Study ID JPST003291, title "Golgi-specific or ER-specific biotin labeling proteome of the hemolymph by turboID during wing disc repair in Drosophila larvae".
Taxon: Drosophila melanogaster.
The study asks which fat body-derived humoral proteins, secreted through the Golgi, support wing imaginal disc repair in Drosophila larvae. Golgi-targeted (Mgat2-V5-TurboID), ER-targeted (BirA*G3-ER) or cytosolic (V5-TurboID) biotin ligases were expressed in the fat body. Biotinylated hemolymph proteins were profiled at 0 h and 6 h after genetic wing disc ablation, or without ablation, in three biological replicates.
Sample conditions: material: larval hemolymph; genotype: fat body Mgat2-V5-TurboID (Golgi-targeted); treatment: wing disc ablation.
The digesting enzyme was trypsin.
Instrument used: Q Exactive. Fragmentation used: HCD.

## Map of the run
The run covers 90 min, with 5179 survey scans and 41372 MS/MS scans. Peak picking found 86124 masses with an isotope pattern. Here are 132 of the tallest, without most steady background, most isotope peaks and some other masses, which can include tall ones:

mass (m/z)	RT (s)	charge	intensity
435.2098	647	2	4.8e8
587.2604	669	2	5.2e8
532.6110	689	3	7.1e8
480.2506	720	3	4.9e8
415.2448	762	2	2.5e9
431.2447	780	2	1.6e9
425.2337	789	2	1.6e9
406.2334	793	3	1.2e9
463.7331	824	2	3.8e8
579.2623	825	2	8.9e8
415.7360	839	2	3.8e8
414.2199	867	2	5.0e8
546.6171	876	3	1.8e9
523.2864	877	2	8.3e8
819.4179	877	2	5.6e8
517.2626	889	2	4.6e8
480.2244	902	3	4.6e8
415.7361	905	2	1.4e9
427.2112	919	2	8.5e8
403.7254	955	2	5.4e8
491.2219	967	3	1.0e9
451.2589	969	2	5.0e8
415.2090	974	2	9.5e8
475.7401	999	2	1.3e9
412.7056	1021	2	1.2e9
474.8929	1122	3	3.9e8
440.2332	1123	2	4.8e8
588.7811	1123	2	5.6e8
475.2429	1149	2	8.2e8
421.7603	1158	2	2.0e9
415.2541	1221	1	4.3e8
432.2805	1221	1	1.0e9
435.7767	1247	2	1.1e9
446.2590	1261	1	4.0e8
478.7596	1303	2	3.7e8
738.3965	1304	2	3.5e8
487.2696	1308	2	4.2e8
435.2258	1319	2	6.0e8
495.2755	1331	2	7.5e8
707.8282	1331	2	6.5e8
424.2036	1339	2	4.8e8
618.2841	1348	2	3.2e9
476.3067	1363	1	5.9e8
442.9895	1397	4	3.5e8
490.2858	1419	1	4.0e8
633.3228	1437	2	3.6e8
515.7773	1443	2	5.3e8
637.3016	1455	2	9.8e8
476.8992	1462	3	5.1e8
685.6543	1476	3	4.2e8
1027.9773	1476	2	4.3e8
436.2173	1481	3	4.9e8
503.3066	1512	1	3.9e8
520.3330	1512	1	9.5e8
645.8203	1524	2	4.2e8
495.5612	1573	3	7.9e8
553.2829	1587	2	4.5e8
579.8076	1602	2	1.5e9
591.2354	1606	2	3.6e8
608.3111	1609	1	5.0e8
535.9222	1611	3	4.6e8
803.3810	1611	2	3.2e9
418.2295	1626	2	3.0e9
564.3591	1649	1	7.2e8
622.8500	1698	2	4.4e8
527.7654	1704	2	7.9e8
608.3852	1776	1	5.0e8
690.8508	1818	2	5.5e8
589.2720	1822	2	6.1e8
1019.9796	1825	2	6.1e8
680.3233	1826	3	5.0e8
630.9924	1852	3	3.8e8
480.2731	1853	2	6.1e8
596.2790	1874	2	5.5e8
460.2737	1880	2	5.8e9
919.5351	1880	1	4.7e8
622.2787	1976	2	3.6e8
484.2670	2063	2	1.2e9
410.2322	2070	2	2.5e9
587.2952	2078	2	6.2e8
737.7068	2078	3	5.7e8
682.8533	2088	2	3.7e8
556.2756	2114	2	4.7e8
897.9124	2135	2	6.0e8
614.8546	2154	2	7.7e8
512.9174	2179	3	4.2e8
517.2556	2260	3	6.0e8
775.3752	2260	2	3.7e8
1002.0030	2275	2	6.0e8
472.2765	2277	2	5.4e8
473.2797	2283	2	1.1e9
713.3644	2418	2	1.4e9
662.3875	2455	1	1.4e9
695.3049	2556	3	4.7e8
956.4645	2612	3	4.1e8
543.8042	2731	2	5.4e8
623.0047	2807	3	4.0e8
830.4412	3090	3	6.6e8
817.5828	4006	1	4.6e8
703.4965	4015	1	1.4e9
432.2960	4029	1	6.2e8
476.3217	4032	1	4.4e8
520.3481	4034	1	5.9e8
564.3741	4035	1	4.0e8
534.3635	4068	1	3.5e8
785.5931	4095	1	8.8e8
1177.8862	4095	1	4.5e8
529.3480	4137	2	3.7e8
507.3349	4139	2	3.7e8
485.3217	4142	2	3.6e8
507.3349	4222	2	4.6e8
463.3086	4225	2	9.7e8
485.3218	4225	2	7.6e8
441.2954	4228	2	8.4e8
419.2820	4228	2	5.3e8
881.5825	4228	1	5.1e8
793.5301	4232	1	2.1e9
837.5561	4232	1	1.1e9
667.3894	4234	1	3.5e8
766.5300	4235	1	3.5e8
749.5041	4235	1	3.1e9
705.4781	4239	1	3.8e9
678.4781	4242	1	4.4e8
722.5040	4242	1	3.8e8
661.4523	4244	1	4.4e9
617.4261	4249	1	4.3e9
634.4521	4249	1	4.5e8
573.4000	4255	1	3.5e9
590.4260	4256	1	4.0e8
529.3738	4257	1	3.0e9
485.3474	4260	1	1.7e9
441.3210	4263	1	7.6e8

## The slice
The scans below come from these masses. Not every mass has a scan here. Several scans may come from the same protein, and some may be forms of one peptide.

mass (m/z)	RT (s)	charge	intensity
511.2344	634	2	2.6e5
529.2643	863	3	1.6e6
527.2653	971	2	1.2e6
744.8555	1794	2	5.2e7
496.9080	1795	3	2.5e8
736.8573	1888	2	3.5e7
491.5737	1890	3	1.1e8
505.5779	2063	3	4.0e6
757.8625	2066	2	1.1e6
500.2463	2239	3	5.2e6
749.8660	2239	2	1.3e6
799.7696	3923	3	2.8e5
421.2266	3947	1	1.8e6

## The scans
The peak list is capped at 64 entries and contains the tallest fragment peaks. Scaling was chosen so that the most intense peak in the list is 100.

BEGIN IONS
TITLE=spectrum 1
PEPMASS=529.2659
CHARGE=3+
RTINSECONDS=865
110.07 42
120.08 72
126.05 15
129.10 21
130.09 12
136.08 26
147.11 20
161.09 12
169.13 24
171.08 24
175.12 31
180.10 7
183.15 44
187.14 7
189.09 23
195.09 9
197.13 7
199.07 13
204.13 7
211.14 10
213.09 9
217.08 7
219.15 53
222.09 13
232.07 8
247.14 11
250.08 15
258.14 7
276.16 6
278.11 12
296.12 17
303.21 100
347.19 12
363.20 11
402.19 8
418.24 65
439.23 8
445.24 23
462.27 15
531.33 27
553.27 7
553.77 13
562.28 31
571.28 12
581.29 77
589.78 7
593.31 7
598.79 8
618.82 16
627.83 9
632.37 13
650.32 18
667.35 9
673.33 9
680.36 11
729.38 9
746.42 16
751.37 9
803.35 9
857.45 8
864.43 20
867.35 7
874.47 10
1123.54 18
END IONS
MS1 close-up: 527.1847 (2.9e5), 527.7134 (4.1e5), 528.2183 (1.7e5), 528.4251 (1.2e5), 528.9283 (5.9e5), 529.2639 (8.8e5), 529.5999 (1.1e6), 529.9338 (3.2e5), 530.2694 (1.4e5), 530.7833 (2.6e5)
What each peak is: 175.12 y1 +R | 363.20 y3 +TS | 462.27 y4 +V | 593.31 y5 +M | 650.32 y6 +G | 751.37 y7 +T | 598.79 y11++ | 445.24 y4-NH3 | 589.78 y11-H2O++ | 110.07 H immonium | 120.08 F immonium
Best hit: GAFLHGHNTGMVTSR isolated at M+1
ID confidence: 0.80
Competing matches: none close
From: Adenosine deaminase (Adgf-D, Q9VFS1), if the peptide is right

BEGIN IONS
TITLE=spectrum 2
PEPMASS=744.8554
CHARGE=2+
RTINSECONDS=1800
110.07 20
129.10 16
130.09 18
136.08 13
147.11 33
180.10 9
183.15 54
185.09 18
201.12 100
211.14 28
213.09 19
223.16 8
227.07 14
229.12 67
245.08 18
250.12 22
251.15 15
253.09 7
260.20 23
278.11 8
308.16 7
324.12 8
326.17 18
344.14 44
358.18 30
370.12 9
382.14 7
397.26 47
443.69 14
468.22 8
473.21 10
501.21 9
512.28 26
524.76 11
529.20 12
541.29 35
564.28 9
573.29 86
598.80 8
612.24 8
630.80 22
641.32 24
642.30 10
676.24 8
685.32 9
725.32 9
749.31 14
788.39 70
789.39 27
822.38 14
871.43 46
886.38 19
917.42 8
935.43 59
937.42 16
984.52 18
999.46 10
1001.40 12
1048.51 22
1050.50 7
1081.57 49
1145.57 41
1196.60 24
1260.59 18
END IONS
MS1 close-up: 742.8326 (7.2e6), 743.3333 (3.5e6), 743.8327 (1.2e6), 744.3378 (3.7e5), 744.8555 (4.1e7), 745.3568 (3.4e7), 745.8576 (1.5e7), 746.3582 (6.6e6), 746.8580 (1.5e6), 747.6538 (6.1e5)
What each peak is: 147.11 y1 +K | 260.20 y2 +I | 397.26 y3 +H | 512.28 y4 +D | 641.32 y5 +E | 788.39 y6 +F | 935.43 y7 +M(ox) | 468.22 y7++ | 1048.51 y8 +L | 524.76 y8++ | 1145.57 y9 +P | 573.29 y9++ | 1260.59 y10 +D | 630.80 y10++ | 229.12 b2 +VE | 344.14 b3 +D | 129.10 y1-H2O | 130.09 y1-NH3 | 871.43 y7-CH4SO | 917.42 y7-H2O | 1081.57 y9-CH4SO | 541.29 y9-CH4SO++ | 564.28 y9-H2O++ | 1196.60 y10-CH4SO | 598.80 y10-CH4SO++ | 201.12 a2 | 183.15 internal PL-CO | 185.09 internal DP-CO | 211.14 internal PL | 213.09 internal DP | 223.16 internal HI-CO | 227.07 internal ED-H2O | 245.08 internal ED | 251.15 internal HI | 253.09 internal DH | 326.17 internal DPL | 358.18 internal PLM(ox) | 382.14 internal EDH | 473.21 internal DPLM(ox) | 529.20 internal FEDH | 749.31 internal PLM(ox)FED | 110.07 H immonium
Best hit: VEDPLM(ox)FEDHIK
ID confidence: 0.99
Competing matches: none close
From: Larval serum protein 1 beta chain (Lsp1beta, P11996)

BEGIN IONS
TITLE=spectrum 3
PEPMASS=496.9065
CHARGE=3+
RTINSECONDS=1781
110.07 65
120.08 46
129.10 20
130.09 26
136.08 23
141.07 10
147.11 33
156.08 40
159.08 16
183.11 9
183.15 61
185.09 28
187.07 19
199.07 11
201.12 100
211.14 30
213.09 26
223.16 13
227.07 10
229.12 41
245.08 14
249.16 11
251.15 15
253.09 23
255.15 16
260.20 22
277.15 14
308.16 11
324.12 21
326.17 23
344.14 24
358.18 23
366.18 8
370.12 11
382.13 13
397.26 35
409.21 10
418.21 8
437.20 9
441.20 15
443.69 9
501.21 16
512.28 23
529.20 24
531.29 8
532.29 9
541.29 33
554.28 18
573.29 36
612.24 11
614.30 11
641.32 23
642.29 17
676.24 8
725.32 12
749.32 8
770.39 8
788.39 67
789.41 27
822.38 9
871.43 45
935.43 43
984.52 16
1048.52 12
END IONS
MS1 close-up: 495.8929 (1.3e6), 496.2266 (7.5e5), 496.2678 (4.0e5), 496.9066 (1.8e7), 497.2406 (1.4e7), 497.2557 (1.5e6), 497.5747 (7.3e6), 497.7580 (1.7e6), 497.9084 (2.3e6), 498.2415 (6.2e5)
The same neutral mass as scan 2, at another charge and at about the same time. The peaks in common include that scan's y2, y3, y4, y5, y6, y7, y8 and y9++.
What each peak is: 147.11 y1 +K | 260.20 y2 +I | 397.26 y3 +H | 512.28 y4 +D | 641.32 y5 +E | 788.39 y6 +F | 935.43 y7 +M(ox) | 1048.52 y8 +L | 573.29 y9++ +P | 229.12 b2 +VE | 344.14 b3 +D | 441.20 b4 +P | 554.28 b5 +L | 129.10 y1-H2O | 130.09 y1-NH3 | 770.39 y6-H2O | 871.43 y7-CH4SO | 984.52 y8-CH4SO | 541.29 y9-CH4SO++ | 201.12 a2 | 183.15 internal PL-CO | 185.09 internal DP-CO | 211.14 internal PL | 213.09 internal DP | 223.16 internal HI-CO | 227.07 internal ED-H2O | 245.08 internal ED | 251.15 internal HI | 253.09 internal DH | 326.17 internal DPL | 358.18 internal PLM(ox) | 366.18 internal DHI | 382.13 internal EDH | 529.20 internal FEDH | 749.32 internal PLM(ox)FED | 110.07 H immonium | 120.08 F immonium
Best hit: VEDPLM(ox)FEDHIK
ID confidence: 0.99
Competing matches: none close
From: Larval serum protein 1 beta chain (Lsp1beta, P11996)

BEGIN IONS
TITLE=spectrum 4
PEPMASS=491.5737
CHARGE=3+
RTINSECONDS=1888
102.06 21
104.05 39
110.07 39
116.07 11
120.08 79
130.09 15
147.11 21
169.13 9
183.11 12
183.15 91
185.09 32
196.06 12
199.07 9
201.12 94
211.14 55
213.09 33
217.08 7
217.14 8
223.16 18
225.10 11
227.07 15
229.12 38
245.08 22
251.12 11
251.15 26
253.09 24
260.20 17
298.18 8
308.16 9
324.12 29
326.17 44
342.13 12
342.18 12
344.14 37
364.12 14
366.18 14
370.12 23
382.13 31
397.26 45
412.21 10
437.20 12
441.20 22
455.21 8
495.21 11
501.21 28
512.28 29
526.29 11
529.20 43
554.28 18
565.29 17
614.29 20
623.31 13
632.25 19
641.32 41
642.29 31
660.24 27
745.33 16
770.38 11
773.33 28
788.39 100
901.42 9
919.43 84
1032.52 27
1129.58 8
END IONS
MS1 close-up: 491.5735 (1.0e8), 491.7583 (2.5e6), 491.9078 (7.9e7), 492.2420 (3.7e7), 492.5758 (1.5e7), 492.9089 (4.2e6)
Against scan 2, this peptide measures about 16.00 Da lighter. Recurring here: that scan's b2, b3, y1, y2, y3, y4, y5 and y6. Shifted by that mass, divided by the ion's charge: scan 2's y7 to 919.43, y8 to 1032.52, y9 to 1129.58, y9++ to 565.29.
What each peak is: 147.11 y1 +K | 260.20 y2 +I | 397.26 y3 +H | 512.28 y4 +D | 641.32 y5 +E | 788.39 y6 +F | 919.43 y7 +M | 1032.52 y8 +L | 1129.58 y9 +P | 565.29 y9++ | 229.12 b2 +VE | 344.14 b3 +D | 441.20 b4 +P | 554.28 b5 +L | 130.09 y1-NH3 | 623.31 y5-H2O | 770.38 y6-H2O | 901.42 y7-H2O | 614.29 y10-NH3++ | 201.12 a2 | 526.29 a5 | 183.15 internal PL-CO | 185.09 internal DP-CO | 211.14 internal PL | 213.09 internal DP | 217.08 internal ED-CO | 223.16 internal HI-CO | 225.10 internal DH-CO | 227.07 internal ED-H2O | 245.08 internal ED | 251.15 internal HI | 253.09 internal DH | 324.12 internal EDP-H2O | 326.17 internal DPL | 342.13 internal EDP | 342.18 internal PLM | 364.12 internal EDH-H2O | 366.18 internal DHI | 382.13 internal EDH | 455.21 internal EDPL | 529.20 internal FEDH | 102.06 E immonium | 104.05 M immonium | 110.07 H immonium | 120.08 F immonium
Best hit: VEDPLMFEDHIK
ID confidence: 0.99
Competing matches: none close
From: Larval serum protein 1 beta chain (Lsp1beta, P11996)

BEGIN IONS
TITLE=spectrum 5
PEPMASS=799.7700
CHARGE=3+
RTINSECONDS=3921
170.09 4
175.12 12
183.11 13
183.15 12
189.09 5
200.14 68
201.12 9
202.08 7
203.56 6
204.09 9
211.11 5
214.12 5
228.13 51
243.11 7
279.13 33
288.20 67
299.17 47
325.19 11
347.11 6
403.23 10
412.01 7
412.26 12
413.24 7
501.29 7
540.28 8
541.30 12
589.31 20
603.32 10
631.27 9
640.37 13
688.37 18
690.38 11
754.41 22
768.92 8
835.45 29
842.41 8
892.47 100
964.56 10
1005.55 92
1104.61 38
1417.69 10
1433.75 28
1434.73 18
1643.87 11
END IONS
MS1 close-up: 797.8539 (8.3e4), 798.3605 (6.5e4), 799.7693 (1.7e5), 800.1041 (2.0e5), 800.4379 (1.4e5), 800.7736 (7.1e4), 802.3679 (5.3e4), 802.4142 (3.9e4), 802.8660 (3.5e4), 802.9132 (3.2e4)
What each peak is: 175.12 y1 +R | 288.20 y2 +L | 403.23 y3 +D | 589.31 y4 +W | 688.37 y5 +V | 835.45 y6 +F | 892.47 y7 +G | 1005.55 y8 +L | 1104.61 y9 +V | 1433.75 y12 +SNQ | 1643.87 y14 +PI | 228.13 b2 +NI | 299.17 b3 +A | 412.26 b4 +I | 541.30 b5 +E | 640.37 b6 +V | 754.41 b7 +N | 211.11 b2-NH3 | 200.14 a2 | 183.11 internal IS-H2O | 201.12 internal IS | 202.08 internal SN | 214.12 internal VN | 243.11 internal NQ | 325.19 internal NPI | 413.24 internal AIEV | 540.28 internal PISNQ
Best hit: NIAIEVNPISNQVLGFVWDLR
ID confidence: 0.99
Competing matches: none close
From: Adenosine deaminase (Adgf-D, Q9VFS1)

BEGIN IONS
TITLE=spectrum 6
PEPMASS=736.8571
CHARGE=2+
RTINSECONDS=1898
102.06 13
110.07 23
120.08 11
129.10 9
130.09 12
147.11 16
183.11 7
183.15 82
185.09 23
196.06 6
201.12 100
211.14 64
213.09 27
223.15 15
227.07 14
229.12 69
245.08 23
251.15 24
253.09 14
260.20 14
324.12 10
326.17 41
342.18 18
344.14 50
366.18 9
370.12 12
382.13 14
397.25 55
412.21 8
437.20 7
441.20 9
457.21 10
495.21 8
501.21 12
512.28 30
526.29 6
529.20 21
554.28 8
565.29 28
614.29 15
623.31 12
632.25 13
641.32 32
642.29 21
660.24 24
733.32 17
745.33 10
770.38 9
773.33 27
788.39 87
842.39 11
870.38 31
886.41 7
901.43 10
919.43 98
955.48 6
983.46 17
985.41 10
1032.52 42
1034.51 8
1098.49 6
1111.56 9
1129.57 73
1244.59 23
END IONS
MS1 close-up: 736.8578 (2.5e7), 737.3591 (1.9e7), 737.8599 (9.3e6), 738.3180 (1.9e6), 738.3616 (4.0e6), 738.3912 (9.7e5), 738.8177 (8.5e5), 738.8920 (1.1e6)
Same neutral mass as scan 4, in a different charge state and at about the same time. Shared peaks include scan 4's y3, y4, y5, y6, y7, y8, y9 and y9++.
What each peak is: 147.11 y1 +K | 260.20 y2 +I | 397.25 y3 +H | 512.28 y4 +D | 641.32 y5 +E | 788.39 y6 +F | 919.43 y7 +M | 1032.52 y8 +L | 1129.57 y9 +P | 565.29 y9++ | 1244.59 y10 +D | 229.12 b2 +VE | 344.14 b3 +D | 441.20 b4 +P | 554.28 b5 +L | 129.10 y1-H2O | 130.09 y1-NH3 | 623.31 y5-H2O | 770.38 y6-H2O | 901.43 y7-H2O | 1111.56 y9-H2O | 614.29 y10-NH3++ | 201.12 a2 | 526.29 a5 | 183.15 internal PL-CO | 185.09 internal DP-CO | 211.14 internal PL | 213.09 internal DP | 223.15 internal HI-CO | 227.07 internal ED-H2O | 245.08 internal ED | 251.15 internal HI | 253.09 internal DH | 326.17 internal DPL | 342.18 internal PLM | 366.18 internal DHI | 382.13 internal EDH | 457.21 internal DPLM | 529.20 internal FEDH | 733.32 internal PLMFED | 102.06 E immonium | 110.07 H immonium | 120.08 F immonium
Best hit: VEDPLMFEDHIK
ID confidence: 0.99
Competing matches: none close
From: Larval serum protein 1 beta chain (Lsp1beta, P11996)

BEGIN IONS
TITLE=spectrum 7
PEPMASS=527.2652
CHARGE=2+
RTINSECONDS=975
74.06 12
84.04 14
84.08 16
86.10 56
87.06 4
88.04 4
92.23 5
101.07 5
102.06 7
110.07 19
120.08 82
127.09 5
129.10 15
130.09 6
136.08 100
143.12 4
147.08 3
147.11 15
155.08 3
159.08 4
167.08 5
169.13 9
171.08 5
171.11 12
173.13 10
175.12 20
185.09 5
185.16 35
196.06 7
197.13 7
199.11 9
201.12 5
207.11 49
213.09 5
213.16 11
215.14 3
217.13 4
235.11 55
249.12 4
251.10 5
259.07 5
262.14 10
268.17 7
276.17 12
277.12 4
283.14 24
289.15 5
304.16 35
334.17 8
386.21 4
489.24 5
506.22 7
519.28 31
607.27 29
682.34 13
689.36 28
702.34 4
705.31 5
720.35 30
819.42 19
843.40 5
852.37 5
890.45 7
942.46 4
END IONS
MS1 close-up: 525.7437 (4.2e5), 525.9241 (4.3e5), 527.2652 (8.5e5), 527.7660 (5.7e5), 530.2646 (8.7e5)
What each peak is: 175.12 y1 +R | 304.16 y2 +E | 506.22 y4 +SD | 607.27 y5 +T | 720.35 y6 +L | 819.42 y7 +V | 890.45 y8 +A | 235.11 b2 +YA | 334.17 b3 +V | 702.34 y6-H2O | 207.11 a2 | 143.12 internal AV-CO | 171.11 internal AV | 185.16 internal VL-CO | 197.13 internal LT-H2O | 213.16 internal VL | 215.14 internal LT | 74.06 T immonium | 84.04 E-H2O immonium | 86.10 L/I immonium | 88.04 D immonium | 102.06 E immonium | 136.08 Y immonium
Best hit: YAVLTSDER
ID confidence: 0.99
Competing matches: none close
From: Adenosine deaminase (Adgf-D, Q9VFS1)

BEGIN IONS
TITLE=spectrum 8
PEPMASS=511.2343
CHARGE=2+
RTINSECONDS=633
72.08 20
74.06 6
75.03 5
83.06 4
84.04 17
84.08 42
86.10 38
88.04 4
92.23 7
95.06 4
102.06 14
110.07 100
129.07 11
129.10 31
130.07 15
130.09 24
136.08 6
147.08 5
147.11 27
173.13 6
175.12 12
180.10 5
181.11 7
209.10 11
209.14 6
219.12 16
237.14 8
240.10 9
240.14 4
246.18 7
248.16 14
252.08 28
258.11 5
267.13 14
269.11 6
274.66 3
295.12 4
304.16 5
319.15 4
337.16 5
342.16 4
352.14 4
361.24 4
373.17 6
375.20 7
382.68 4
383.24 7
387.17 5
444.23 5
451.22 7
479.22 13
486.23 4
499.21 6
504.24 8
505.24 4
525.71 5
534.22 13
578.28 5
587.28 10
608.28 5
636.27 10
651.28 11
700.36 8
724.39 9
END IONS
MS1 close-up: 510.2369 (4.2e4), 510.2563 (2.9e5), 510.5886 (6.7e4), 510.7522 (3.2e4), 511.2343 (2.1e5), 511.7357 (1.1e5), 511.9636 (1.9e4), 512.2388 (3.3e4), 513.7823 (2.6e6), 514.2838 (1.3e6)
What each peak is: 175.12 y1 +R | 304.16 y2 +E | 375.20 y3 +A | 504.24 y4 +E | 651.28 y5 +M(ox) | 382.68 y6++ +I | 258.11 b2 +EQ | 486.23 y4-H2O | 587.28 y5-CH4SO | 700.36 y6-CH4SO | 240.10 b2-H2O | 102.06 a1 | 84.04 E-H2O immonium | 86.10 L/I immonium
Best hit: EQIM(ox)EAER
ID confidence: 0.99
Competing matches: none close
From: Adenosine deaminase (Adgf-D, Q9VFS1)

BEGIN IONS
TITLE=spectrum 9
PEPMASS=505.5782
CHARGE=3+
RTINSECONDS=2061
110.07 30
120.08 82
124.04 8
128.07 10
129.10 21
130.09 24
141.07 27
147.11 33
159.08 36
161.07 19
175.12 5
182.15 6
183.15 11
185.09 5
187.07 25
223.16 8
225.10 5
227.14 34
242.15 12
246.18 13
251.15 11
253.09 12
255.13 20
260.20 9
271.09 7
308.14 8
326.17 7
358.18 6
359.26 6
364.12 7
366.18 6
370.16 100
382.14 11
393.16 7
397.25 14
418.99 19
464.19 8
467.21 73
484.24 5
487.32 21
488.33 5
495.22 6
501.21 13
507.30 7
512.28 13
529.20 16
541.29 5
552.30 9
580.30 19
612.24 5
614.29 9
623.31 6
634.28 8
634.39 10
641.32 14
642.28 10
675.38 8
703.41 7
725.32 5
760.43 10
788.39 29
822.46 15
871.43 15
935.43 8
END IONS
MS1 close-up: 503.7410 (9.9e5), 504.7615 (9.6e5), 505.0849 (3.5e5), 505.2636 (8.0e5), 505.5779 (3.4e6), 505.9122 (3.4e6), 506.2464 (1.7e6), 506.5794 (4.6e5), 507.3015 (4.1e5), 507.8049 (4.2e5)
Against scan 3, this peptide measures about 26.02 Da heavier. Recurring here: that scan's y1, y2, y3, y4, y5, y6 and y7. Moved by the same mass: scan 3's b2 to 255.13, b3 to 370.16, b4 to 467.21, b5 to 580.30.
What each peak is: 147.11 y1 +K | 260.20 y2 +I | 397.25 y3 +H | 512.28 y4 +D | 641.32 y5 +E | 788.39 y6 +F | 935.43 y7 +M(ox) | 255.13 b2 +(+26)-VE | 370.16 b3 +D | 467.21 b4 +P | 580.30 b5 +L | 129.10 y1-H2O | 130.09 y1-NH3 | 623.31 y5-H2O | 871.43 y7-CH4SO | 227.14 a2 | 552.30 a5 | 484.24 parent-CH4SO+++ | 223.16 internal HI-CO | 225.10 internal DH-CO | 251.15 internal HI | 253.09 internal DH | 326.17 internal DPL | 358.18 internal PLM(ox) | 364.12 internal EDH-H2O | 366.18 internal DHI | 382.14 internal EDH | 529.20 internal FEDH | 110.07 H immonium | 120.08 F immonium
Best hit: (+26)-VEDPLM(ox)FEDHIK
ID confidence: 0.90
Competing matches: none close
From: Larval serum protein 1 beta chain (Lsp1beta, P11996)

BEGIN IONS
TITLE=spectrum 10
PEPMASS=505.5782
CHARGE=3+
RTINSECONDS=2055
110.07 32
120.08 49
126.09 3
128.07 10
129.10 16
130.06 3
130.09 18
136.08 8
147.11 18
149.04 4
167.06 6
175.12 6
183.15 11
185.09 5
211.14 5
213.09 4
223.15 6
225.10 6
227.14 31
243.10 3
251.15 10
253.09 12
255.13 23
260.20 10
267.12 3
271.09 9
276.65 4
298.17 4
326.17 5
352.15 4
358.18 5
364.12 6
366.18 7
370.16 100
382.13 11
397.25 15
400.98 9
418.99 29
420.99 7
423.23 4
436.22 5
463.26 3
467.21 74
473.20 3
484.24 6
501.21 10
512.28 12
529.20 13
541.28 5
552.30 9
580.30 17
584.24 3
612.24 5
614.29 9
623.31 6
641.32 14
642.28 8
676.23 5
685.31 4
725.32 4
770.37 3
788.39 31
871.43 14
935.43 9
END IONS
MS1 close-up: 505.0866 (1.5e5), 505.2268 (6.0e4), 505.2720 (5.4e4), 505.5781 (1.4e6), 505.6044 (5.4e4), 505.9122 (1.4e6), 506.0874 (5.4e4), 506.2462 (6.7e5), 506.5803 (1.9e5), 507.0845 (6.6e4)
Same precursor as scan 9 and at about the same time. The peaks in common include scan 9's b5, y1, y2, y3, y4, y5, y6 and y7.
What each peak is: 147.11 y1 +K | 260.20 y2 +I | 397.25 y3 +H | 512.28 y4 +D | 641.32 y5 +E | 788.39 y6 +F | 935.43 y7 +M(ox) | 126.09 b1 +(+26)-V | 255.13 b2 +E | 370.16 b3 +D | 467.21 b4 +P | 580.30 b5 +L | 129.10 y1-H2O | 130.09 y1-NH3 | 623.31 y5-H2O | 770.37 y6-H2O | 871.43 y7-CH4SO | 352.15 b3-H2O | 227.14 a2 | 552.30 a5 | 484.24 parent-CH4SO+++ | 183.15 internal PL-CO | 185.09 internal DP-CO | 211.14 internal PL | 213.09 internal DP | 223.15 internal HI-CO | 225.10 internal DH-CO | 251.15 internal HI | 253.09 internal DH | 326.17 internal DPL | 358.18 internal PLM(ox) | 364.12 internal EDH-H2O | 366.18 internal DHI | 382.13 internal EDH | 473.20 internal DPLM(ox) | 529.20 internal FEDH | 110.07 H immonium | 120.08 F immonium
Best hit: (+26)-VEDPLM(ox)FEDHIK
ID confidence: 0.90
Competing matches: none close
From: Larval serum protein 1 beta chain (Lsp1beta, P11996)

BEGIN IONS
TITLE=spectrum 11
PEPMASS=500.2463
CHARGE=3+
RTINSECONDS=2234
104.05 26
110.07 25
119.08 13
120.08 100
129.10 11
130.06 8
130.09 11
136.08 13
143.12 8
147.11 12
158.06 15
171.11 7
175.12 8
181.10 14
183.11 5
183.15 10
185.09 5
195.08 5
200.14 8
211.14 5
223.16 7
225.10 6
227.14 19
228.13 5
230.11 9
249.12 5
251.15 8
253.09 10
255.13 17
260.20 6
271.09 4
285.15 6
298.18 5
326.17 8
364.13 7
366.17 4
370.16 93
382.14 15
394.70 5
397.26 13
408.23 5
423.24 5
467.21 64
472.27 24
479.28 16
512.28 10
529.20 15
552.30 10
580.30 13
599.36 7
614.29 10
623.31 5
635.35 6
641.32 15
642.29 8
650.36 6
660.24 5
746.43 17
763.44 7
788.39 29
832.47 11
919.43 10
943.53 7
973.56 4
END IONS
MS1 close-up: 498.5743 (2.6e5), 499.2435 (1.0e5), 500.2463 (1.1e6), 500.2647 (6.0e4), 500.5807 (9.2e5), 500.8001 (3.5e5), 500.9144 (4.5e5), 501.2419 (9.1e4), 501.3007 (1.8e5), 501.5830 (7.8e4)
Against scan 9, the neutral mass is about 16.00 Da lighter. Shared peaks include that scan's b4, b5, y1, y2, y3, y4, y5 and y6. Shifted by that mass: scan 9's y7 to 919.43.
What each peak is: 147.11 y1 +K | 260.20 y2 +I | 397.26 y3 +H | 512.28 y4 +D | 641.32 y5 +E | 788.39 y6 +F | 394.70 y6++ | 919.43 y7 +M | 255.13 b2 +(+26)-VE | 370.16 b3 +D | 467.21 b4 +P | 580.30 b5 +L | 129.10 y1-H2O | 130.09 y1-NH3 | 623.31 y5-H2O | 614.29 y10-NH3++ | 227.14 a2 | 552.30 a5 | 183.15 internal PL-CO | 211.14 internal PL | 223.16 internal HI-CO | 225.10 internal DH-CO | 251.15 internal HI | 253.09 internal DH | 326.17 internal DPL | 364.13 internal EDH-H2O | 366.17 internal DHI | 382.14 internal EDH | 529.20 internal FEDH | 104.05 M immonium | 110.07 H immonium | 120.08 F immonium
Best hit: (+26)-VEDPLMFEDHIK
ID confidence: 0.90
Competing matches: none close
From: Larval serum protein 1 beta chain (Lsp1beta, P11996)

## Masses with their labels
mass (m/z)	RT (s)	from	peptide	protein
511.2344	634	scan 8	EQIM(ox)EAER	Adgf-D
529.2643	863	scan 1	GAFLHGHNTGMVTSR isolated at M+1 (uncertain)	Adgf-D, if the peptide is right
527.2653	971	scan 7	YAVLTSDER	Adgf-D
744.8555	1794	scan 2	VEDPLM(ox)FEDHIK	Lsp1beta
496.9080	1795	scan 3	VEDPLM(ox)FEDHIK	Lsp1beta
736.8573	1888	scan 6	VEDPLMFEDHIK	Lsp1beta
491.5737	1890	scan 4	VEDPLMFEDHIK	Lsp1beta
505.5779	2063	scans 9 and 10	(+26)-VEDPLM(ox)FEDHIK	Lsp1beta
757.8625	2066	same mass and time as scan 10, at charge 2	(+26)-VEDPLM(ox)FEDHIK	Lsp1beta
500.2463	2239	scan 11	(+26)-VEDPLMFEDHIK	Lsp1beta
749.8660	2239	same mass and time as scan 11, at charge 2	(+26)-VEDPLMFEDHIK	Lsp1beta
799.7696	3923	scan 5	NIAIEVNPISNQVLGFVWDLR	Adgf-D
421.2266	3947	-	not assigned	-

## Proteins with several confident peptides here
- Scans 5, 7 and 8: 3 peptides of Adenosine deaminase (Adgf-D, Q9VFS1). These scans cover residues 32-39, 391-411 and 471-479 of its 502 residues. Scan 1 may belong here too.